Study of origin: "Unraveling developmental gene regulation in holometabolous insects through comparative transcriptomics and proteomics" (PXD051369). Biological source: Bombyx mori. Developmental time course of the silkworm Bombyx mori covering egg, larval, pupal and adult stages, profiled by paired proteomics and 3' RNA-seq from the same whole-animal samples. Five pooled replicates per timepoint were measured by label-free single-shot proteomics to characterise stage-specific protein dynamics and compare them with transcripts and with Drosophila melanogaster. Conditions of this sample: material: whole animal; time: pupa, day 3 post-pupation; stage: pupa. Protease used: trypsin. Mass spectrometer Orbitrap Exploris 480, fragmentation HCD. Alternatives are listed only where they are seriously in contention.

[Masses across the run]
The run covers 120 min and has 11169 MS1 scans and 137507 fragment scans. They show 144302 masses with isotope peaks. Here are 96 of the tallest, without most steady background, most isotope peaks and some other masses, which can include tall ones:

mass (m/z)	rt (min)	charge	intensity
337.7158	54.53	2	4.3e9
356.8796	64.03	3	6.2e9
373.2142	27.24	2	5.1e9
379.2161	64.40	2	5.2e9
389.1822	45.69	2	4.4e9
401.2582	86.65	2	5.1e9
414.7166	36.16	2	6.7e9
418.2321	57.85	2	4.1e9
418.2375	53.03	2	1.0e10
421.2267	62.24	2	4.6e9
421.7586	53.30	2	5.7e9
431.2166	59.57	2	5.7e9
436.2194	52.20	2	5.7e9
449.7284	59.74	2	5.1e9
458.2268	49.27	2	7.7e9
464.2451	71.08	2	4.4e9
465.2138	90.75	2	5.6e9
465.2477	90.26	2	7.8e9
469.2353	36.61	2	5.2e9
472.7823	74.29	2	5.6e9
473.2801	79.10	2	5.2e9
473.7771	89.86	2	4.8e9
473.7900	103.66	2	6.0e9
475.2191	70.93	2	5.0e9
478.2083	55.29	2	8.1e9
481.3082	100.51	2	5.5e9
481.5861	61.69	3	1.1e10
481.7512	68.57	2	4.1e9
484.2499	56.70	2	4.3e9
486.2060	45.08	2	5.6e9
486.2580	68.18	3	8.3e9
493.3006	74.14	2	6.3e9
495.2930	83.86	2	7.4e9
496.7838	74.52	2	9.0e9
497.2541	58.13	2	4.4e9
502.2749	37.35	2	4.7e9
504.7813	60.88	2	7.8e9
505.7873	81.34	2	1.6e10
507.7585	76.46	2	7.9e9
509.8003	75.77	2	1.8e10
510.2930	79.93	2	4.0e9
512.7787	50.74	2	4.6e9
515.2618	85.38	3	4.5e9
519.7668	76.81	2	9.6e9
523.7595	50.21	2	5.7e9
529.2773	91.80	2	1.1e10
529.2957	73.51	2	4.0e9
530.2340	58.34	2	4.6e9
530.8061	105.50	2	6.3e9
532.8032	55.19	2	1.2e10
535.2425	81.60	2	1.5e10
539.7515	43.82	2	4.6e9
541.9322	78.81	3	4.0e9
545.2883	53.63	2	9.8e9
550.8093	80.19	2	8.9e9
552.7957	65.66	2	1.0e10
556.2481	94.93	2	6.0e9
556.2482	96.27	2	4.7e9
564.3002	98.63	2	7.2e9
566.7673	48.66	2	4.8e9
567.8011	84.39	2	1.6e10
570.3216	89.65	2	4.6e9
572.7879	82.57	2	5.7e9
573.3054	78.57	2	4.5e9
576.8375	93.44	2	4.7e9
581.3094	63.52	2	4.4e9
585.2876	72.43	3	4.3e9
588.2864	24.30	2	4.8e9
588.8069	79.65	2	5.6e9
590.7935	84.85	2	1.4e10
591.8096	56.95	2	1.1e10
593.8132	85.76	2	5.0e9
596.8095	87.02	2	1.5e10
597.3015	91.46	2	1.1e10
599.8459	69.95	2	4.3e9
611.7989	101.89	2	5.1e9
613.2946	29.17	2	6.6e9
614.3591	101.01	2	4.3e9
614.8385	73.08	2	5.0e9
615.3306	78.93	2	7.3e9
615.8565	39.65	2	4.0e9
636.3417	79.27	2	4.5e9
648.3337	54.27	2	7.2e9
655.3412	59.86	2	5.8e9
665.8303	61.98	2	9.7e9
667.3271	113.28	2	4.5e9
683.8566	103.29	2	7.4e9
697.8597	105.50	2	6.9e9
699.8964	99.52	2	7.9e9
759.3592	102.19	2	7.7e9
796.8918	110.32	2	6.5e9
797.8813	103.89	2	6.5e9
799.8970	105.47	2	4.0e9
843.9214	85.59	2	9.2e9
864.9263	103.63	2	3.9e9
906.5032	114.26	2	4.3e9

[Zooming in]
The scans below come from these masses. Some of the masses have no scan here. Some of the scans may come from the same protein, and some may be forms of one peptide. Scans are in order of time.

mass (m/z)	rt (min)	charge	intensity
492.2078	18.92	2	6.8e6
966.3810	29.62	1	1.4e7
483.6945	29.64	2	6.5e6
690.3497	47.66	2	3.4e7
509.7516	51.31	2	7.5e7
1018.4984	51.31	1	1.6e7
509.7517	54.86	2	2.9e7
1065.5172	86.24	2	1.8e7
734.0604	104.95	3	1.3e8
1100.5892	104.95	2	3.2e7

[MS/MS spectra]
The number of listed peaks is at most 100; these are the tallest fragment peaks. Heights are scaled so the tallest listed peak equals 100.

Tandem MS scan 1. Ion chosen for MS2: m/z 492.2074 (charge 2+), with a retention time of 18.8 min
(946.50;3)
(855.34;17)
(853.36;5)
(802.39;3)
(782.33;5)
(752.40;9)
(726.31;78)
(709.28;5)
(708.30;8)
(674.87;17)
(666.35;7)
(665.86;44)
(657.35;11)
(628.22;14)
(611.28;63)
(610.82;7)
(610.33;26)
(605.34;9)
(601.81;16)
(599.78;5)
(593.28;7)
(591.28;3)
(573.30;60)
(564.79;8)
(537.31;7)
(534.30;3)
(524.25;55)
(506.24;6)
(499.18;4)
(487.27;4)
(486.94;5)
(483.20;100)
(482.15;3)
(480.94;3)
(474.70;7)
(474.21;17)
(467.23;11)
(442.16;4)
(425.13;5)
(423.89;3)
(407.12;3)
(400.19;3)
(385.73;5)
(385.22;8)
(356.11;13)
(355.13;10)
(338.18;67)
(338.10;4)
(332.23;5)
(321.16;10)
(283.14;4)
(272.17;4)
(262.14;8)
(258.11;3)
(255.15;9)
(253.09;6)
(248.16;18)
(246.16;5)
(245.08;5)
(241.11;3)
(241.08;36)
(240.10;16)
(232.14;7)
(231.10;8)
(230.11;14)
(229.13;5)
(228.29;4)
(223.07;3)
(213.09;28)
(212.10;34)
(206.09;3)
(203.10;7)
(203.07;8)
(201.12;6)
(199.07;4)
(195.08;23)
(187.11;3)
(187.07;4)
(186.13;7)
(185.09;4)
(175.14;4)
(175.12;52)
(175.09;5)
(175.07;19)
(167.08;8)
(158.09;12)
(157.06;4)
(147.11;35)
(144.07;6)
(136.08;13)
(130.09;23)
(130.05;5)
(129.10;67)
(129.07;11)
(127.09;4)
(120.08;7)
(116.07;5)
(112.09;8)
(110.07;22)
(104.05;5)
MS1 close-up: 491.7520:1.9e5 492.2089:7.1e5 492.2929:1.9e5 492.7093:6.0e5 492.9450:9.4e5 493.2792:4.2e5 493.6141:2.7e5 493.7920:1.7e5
Peak assignments: immonium R-NH3 (112.09), immonium Y (136.08), y1-NH3 (158.09), internal-DS-CO (175.07), y1 (175.12), internal-GE (187.07), internal-DS (203.07), a2 (230.11), b2-H2O (240.10), b2-NH3 (241.08), internal-ED (245.08), b2 (258.11), y2-NH3 (321.16), y2 (338.18), b3-H2O (355.13), b3-NH3 (356.11), b4-H2O (442.16), y3 (467.23), precursor-H2O²⁺ (483.20), b5-H2O (499.18), y4-H2O (506.24), y4 (524.25), y5 (611.28), b6-H2O (628.22), y6-H2O (708.30), y6-NH3 (709.28), y6 (726.31), y7 (855.34)
Peptide matches: {"QEDSGEYR": 0.99}
From: Hemolin (A0A8R2R804)

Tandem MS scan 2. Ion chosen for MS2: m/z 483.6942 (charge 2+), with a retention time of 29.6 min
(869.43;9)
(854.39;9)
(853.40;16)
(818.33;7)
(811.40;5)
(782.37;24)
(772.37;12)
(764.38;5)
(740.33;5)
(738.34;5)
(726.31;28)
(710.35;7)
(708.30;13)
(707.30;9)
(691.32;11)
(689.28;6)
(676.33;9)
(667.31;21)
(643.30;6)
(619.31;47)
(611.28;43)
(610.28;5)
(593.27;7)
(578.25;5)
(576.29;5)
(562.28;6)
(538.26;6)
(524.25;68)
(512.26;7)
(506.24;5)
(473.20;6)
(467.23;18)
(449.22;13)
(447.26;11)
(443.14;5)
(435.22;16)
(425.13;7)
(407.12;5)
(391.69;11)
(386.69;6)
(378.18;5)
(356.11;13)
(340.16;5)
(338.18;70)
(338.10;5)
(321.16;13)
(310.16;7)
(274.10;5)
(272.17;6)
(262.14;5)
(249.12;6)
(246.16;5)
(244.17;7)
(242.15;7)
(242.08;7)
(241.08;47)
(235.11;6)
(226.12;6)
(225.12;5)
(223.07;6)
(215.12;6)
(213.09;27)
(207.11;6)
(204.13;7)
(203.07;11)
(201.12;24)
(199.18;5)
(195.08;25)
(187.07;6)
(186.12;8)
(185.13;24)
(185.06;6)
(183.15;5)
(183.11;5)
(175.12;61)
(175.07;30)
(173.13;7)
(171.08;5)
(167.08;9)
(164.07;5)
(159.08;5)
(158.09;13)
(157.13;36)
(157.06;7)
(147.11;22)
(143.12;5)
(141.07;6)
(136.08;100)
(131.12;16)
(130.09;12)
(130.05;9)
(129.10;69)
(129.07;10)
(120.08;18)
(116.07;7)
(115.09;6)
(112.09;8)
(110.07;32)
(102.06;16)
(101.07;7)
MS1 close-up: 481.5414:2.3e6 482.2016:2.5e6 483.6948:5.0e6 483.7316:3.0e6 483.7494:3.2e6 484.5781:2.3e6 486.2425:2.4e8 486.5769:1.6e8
Relative to scan 1, the neutral mass is about 17.03 Da lighter. Shared peaks include that scan's y1, y2, y3, y4, y5 and y6. Moved by the same mass: that scan's b2 to 241.08.
Peak assignments: immonium Q (101.07), immonium E (102.06), immonium R-NH3 (112.09), immonium Y (136.08), y1-NH3 (158.09), y1 (175.12), a2 (213.09), b2-H2O (223.07), b2 (241.08), internal-SGE (274.10), y2-NH3 (321.16), b3-H2O (338.10), y2 (338.18), b3 (356.11), b4-H2O (425.13), b4 (443.14), y3-H2O (449.22), y3 (467.23), y4-H2O (506.24), y4 (524.25), y5-H2O (593.27), y5 (611.28), y6-H2O (708.30), y6 (726.31)
Peptide matches: {"(pyro)-QEDSGEYR": 0.99}
From: Hemolin (A0A8R2R804)

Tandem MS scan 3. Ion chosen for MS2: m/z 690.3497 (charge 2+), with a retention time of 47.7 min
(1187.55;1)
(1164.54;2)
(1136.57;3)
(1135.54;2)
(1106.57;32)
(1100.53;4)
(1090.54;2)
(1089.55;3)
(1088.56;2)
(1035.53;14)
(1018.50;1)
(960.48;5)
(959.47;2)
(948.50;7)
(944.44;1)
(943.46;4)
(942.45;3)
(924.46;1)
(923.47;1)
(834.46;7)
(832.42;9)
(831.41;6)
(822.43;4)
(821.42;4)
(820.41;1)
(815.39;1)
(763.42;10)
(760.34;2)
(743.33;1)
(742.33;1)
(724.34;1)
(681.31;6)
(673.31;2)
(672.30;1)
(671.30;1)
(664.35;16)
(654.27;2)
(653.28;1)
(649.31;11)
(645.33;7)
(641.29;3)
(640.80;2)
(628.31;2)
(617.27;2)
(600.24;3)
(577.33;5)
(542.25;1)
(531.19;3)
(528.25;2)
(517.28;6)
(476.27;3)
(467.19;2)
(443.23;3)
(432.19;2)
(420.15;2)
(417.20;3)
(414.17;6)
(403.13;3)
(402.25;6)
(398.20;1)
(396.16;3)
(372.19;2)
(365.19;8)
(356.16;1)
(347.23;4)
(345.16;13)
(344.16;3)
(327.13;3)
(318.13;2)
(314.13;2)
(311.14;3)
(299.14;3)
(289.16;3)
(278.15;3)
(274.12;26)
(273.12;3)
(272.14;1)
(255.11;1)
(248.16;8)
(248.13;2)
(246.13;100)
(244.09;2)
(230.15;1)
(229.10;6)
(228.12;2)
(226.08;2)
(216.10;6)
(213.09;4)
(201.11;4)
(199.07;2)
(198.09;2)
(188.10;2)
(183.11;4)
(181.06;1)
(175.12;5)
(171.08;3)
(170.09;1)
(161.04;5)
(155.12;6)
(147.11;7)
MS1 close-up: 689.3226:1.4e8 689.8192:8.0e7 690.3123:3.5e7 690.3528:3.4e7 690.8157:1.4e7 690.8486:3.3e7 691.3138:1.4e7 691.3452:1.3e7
Peak assignments: y1 (147.11), y2-H2O (230.15), a2 (246.13), y2 (248.16), b2 (274.12), internal-STE (318.13), internal-ASNA (344.16), b3 (345.16), y3 (347.23), internal-SNAV (372.19), internal-VSTE (417.20), b4 (432.19), y4 (476.27), y5 (577.33), b6-NH3 (600.24), b6 (617.27), y6 (664.35), y7 (763.42), y8 (834.46), y9 (948.50), y10-NH3 (1018.50), y10 (1035.53), y11-H2O (1088.56), y11-NH3 (1089.55), y11 (1106.57)
Peptide matches: {"C(cam)IASNAVSTEVTK": 0.99}
From: Hemolin (A0A8R2R804)
Probably mixed in: QSGM(ox)QWQDLNR, 2+, precursor 689.81. Ions: y1 (175.12), b2 (216.10), b3 (273.12), y2 (289.16), y3 (402.25), b4 (420.15), y4 (517.28), y5 (645.33), y6 (831.41), y7 (959.47)

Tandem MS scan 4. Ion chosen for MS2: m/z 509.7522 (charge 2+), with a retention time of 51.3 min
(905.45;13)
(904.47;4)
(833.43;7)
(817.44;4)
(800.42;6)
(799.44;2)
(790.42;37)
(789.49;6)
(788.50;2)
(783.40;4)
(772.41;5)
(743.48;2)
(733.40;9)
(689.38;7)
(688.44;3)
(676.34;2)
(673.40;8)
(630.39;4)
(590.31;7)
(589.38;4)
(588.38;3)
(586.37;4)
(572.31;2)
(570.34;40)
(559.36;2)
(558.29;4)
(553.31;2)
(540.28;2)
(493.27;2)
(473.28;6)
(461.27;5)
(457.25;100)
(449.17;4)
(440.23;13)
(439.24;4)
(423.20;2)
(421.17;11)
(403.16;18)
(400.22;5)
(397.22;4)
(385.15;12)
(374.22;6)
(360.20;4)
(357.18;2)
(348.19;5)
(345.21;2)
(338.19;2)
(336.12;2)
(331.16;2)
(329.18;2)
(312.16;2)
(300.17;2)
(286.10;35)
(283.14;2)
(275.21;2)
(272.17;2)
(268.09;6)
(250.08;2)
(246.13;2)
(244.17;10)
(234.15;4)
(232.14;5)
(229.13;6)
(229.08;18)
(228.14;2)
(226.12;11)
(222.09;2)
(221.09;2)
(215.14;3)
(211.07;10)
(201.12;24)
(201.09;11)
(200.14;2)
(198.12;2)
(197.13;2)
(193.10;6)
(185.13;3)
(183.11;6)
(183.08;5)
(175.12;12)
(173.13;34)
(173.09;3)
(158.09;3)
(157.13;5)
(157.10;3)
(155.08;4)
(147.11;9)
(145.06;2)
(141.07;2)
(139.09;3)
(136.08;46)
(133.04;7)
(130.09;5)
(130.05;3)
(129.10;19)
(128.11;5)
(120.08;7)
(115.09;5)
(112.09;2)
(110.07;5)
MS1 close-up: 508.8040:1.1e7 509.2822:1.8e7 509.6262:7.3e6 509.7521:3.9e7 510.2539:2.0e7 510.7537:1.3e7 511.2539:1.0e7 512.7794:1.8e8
Peak assignments: immonium R-NH3 (112.09), immonium Y (136.08), y1-NH3 (158.09), y1 (175.12), internal-GY-CO (193.10), internal-PQ-CO (198.12), a2 (201.09), b2-H2O (211.07), internal-GY (221.09), internal-PQ (226.12), b2 (229.08), y2 (232.14), b3-H2O (268.09), internal-PQG (283.14), b3 (286.10), internal-DGY (336.12), y3 (360.20), a4 (421.17), y4-H2O (439.24), y4-NH3 (440.23), b4 (449.17), y4 (457.25), y5-NH3 (553.31), y5 (570.34), y6 (733.40), y7 (790.42), y8 (905.45)
Peptide matches: {"(ac)-ADGYLPQGR": 0.85}
From: Hemolin (A0A8R2R804)

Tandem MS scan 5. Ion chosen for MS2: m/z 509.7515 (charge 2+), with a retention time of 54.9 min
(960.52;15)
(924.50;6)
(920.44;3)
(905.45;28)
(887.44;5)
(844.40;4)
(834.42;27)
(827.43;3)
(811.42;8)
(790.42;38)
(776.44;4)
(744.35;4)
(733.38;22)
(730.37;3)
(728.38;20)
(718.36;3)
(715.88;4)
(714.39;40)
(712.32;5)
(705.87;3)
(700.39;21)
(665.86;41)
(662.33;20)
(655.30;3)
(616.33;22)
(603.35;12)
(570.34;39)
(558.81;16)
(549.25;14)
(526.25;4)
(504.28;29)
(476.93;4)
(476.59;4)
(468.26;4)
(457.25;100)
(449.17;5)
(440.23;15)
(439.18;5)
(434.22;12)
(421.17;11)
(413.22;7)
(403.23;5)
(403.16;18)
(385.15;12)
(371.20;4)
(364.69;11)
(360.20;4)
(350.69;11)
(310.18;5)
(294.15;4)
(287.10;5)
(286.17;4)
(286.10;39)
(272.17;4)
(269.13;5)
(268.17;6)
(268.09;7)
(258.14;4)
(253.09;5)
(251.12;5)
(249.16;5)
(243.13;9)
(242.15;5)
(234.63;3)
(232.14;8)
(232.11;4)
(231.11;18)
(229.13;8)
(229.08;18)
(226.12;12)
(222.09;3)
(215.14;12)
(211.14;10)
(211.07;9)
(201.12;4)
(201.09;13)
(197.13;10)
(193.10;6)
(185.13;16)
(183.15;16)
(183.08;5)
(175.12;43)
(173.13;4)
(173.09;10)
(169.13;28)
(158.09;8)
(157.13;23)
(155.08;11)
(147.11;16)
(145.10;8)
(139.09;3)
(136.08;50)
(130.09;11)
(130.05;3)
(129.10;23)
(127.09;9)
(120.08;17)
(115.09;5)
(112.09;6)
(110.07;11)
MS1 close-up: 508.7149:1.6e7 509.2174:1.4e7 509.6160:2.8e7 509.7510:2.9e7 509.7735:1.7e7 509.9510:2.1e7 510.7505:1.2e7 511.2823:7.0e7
The same precursor as scan 4, but 4 min later. Shared peaks include scan 4's b4, y1, y2, y3, y4, y5, y7 and y8.
Peak assignments: immonium R-NH3 (112.09), immonium Y (136.08), y1-NH3 (158.09), y1 (175.12), a2 (201.09), b2-H2O (211.07), b2 (229.08), y4²⁺ (229.13), y2 (232.14), b3-H2O (268.09), b3 (286.10), y3 (360.20), a4 (421.17), y4-NH3 (440.23), b4 (449.17), y4 (457.25), y5 (570.34), y7 (790.42), y8-H2O (887.44), y8 (905.45)
Peptide matches: {"(ac)-ADGYLPQGR": 0.85}
From: Hemolin (A0A8R2R804)

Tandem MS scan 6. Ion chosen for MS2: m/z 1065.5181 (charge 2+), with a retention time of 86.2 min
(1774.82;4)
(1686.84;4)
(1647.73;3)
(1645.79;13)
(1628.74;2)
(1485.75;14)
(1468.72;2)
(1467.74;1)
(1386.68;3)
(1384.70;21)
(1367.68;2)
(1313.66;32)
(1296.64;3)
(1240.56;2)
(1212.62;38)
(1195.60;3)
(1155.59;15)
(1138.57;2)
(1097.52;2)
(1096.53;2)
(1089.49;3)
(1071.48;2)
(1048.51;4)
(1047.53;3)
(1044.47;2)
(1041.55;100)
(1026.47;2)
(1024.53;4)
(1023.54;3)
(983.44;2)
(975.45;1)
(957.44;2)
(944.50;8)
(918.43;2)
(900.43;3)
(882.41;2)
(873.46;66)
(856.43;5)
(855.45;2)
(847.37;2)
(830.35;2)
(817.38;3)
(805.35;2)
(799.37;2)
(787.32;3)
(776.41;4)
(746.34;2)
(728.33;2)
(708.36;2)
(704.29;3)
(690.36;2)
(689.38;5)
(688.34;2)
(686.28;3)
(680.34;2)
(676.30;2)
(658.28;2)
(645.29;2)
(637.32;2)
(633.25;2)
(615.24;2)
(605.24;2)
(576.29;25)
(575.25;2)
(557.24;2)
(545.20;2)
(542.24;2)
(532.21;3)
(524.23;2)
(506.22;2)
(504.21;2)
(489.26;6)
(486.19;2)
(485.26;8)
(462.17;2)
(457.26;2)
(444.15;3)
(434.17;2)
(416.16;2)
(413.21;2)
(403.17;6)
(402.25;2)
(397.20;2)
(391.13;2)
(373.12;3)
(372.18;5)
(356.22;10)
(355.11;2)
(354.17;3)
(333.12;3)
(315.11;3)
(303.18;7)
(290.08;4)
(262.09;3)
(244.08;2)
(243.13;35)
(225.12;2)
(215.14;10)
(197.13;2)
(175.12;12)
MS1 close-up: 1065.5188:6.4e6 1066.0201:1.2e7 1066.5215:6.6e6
Peak assignments: y1 (175.12), a2 (215.14), b2-H2O (225.12), b2 (243.13), internal-C(cam)T-H2O (244.08), internal-C(cam)T (262.09), internal-EC(cam) (290.08), y2 (303.18), internal-C(cam)TA-H2O (315.11), internal-C(cam)TA (333.12), internal-ELE-H2O (354.17), b3 (356.22), internal-ELE (372.18), internal-EC(cam)T-H2O (373.12), internal-EC(cam)T (391.13), internal-LEC(cam) (403.17), internal-C(cam)TAT (434.17), a4 (457.26), internal-EC(cam)TA (462.17), b4 (485.26), y3 (489.26), internal-LEC(cam)T (504.21), internal-ELEC(cam) (532.21), y4 (576.29), b5 (645.29), y5 (689.38), b6-H2O (728.33), b6 (746.34), y6 (776.41), b7-H2O (799.37), b7 (817.38), y7-H2O (855.45), y7-NH3 (856.43), y7 (873.46), b8 (918.43), y8 (944.50), b9-H2O (957.44), b9 (975.45), y9-H2O (1023.54), y9-NH3 (1024.53), y9 (1041.55), b10-H2O (1071.48), b10 (1089.49), y10-NH3 (1138.57), y10 (1155.59), y11 (1212.62), b12-NH3 (1240.56), y12-NH3 (1296.64), y12 (1313.66), y13-NH3 (1367.68), y13 (1384.70), y14-H2O (1467.74), y14-NH3 (1468.72), y14 (1485.75), y15-NH3 (1628.74), y15 (1645.79), y16 (1774.82)
Peptide matches: {"IELEC(cam)TATGNPAPSISWQR": 0.99}
From: Hemolin (A0A8R2R804)

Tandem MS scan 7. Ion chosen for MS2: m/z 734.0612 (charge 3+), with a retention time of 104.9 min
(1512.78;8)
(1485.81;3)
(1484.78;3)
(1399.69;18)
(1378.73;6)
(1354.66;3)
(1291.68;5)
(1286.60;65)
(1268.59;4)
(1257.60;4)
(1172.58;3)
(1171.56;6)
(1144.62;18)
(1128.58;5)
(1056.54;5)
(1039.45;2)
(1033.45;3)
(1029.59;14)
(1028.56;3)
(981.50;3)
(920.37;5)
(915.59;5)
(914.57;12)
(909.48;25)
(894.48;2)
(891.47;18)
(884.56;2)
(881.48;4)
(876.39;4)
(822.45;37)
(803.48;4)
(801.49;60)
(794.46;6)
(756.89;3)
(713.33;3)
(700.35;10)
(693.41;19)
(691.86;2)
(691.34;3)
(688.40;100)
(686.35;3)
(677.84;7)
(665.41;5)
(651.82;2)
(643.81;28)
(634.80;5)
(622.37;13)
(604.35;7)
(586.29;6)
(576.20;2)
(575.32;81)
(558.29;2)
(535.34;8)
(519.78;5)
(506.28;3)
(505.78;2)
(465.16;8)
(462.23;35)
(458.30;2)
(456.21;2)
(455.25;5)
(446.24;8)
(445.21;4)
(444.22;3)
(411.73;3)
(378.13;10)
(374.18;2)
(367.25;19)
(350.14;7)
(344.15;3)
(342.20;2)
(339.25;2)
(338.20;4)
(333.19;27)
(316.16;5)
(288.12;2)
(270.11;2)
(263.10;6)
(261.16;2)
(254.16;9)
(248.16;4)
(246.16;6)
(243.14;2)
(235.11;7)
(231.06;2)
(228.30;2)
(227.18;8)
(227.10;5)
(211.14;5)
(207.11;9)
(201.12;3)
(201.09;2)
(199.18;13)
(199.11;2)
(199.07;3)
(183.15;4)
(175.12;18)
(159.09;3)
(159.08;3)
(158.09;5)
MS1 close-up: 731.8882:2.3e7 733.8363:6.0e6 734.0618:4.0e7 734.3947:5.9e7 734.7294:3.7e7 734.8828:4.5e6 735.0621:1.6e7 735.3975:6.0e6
Peak assignments: y1-NH3 (158.09), internal-AS (159.08), y1 (175.12), internal-PL-CO (183.15), internal-LL-CO (199.18), internal-AE (201.09), internal-SF-CO (207.11), internal-PL (211.14), internal-LL (227.18), internal-DD (231.06), internal-SF (235.11), internal-IE (243.14), y2 (246.16), b2 (254.16), internal-FD (263.10), internal-SAE-H2O (270.11), internal-SAE (288.12), y3-NH3 (316.16), y3 (333.19), b7-H2O²⁺ (338.20), internal-DLL (342.20), internal-DDL (344.15), internal-SFD (350.14), b3 (367.25), internal-FDD (378.13), b8²⁺ (411.73), y4-H2O (444.22), y4-NH3 (445.21), b9-H2O²⁺ (446.24), b9²⁺ (455.25), internal-PASAE (456.21), y4 (462.23), internal-SFDD (465.16), b10-H2O²⁺ (519.78), b5 (535.34), y5-NH3 (558.29), y5 (575.32), b11²⁺ (586.29), b6-H2O (604.35), b6 (622.37), b12-H2O²⁺ (634.80), b12²⁺ (643.81), a7 (665.41), y6 (688.40), b13-H2O²⁺ (691.34), b7 (693.41), b13²⁺ (700.35), b14²⁺ (756.89), a8 (794.46), y7 (801.49), b8 (822.45), a9 (881.48), b9-H2O (891.47), b9 (909.48), y8 (914.57), a10 (1028.56), y9 (1029.59), b10 (1056.54), y10 (1144.62), b12-H2O (1268.59), b12 (1286.60), y11 (1291.68), y12 (1378.73), b13 (1399.69), a14 (1484.78), b14 (1512.78)
Peptide matches: {"RPLPASAESFDDLLIIESAR": 0.99}
From: Hemolin (A0A8R2R804)

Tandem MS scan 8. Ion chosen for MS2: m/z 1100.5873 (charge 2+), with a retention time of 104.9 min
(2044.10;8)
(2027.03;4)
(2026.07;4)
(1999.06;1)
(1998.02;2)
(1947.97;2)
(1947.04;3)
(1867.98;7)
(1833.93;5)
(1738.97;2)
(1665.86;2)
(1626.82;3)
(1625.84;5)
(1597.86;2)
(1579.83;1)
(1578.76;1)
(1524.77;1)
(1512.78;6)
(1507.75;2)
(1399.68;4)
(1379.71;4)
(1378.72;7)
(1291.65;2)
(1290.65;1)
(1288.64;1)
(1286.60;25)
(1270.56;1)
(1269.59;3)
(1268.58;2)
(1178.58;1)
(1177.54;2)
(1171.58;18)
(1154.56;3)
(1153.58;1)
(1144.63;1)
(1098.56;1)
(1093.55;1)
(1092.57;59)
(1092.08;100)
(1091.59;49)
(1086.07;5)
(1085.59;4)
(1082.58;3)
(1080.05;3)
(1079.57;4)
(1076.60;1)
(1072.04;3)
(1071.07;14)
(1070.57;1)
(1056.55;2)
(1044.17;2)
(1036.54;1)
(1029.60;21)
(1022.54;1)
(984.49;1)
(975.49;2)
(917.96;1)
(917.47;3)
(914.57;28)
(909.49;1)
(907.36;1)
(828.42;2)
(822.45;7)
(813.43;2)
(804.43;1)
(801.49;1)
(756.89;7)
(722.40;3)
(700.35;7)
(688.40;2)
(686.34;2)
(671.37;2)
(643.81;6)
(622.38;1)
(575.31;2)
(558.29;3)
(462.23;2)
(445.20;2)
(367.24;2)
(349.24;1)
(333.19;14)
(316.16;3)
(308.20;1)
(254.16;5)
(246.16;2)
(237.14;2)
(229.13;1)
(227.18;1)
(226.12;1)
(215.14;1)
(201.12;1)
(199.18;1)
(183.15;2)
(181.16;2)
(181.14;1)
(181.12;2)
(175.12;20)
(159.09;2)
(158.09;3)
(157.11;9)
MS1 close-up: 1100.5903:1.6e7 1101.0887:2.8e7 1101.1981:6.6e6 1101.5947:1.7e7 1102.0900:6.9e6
The same neutral mass as scan 7, in a different charge state and at about the same time. Recurring here: scan 7's y4, y5, y6, y7, y8, y9, y10 and y12.
Peak assignments: y1-H2O (157.11), y1-NH3 (158.09), y1 (175.12), internal-LL-CO (199.18), internal-LL (227.18), y2-NH3 (229.13), b2-NH3 (237.14), y2 (246.16), b2 (254.16), internal-PLP (308.20), y3-NH3 (316.16), y3 (333.19), b3-H2O (349.24), b3 (367.24), y4-NH3 (445.20), y4 (462.23), y5-NH3 (558.29), y5 (575.31), b6 (622.38), b12²⁺ (643.81), y6-NH3 (671.37), y6 (688.40), b13²⁺ (700.35), b14²⁺ (756.89), y7 (801.49), b8-H2O (804.43), b15²⁺ (813.43), b8 (822.45), b9 (909.49), y8 (914.57), y17²⁺ (917.47), y19²⁺ (1022.54), y9 (1029.60), b10 (1056.55), precursor-H2O²⁺ (1091.59), precursor-NH3²⁺ (1092.08), y10 (1144.63), b11-H2O (1153.58), b11-NH3 (1154.56), b11 (1171.58), b12-H2O (1268.58), b12-NH3 (1269.59), b12 (1286.60), y12 (1378.72), b13 (1399.68), y13 (1507.75), b14 (1512.78), a15 (1597.86), b15 (1625.84), y15 (1665.86), y17 (1833.93), b17 (1867.98), y18 (1947.04), b19 (2026.07), y19-NH3 (2027.03)
Peptide matches: {"RPLPASAESFDDLLIIESAR": 0.99}
From: Hemolin (A0A8R2R804)

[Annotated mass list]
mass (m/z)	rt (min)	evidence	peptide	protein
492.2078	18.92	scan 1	QEDSGEYR	Hemolin (A0A8R2R804)
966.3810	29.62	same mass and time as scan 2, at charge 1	(pyro)-QEDSGEYR	Hemolin (A0A8R2R804)
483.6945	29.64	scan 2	(pyro)-QEDSGEYR	Hemolin (A0A8R2R804)
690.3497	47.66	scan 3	C(cam)IASNAVSTEVTK	Hemolin (A0A8R2R804)
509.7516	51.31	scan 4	(ac)-ADGYLPQGR	Hemolin (A0A8R2R804)
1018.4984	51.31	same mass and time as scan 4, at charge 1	(ac)-ADGYLPQGR	Hemolin (A0A8R2R804)
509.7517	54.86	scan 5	(ac)-ADGYLPQGR	Hemolin (A0A8R2R804)
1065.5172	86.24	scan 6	IELEC(cam)TATGNPAPSISWQR	Hemolin (A0A8R2R804)
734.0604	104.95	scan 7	RPLPASAESFDDLLIIESAR	Hemolin (A0A8R2R804)
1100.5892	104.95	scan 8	RPLPASAESFDDLLIIESAR	Hemolin (A0A8R2R804)

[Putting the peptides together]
- Scans 1, 2, 3, 4, 5, 6, 7 and 8: 5 peptides of Hemolin (A0A8R2R804). These scans cover residues 2465-2473, 2540-2558 and 2562-2602 of its 4228 residues.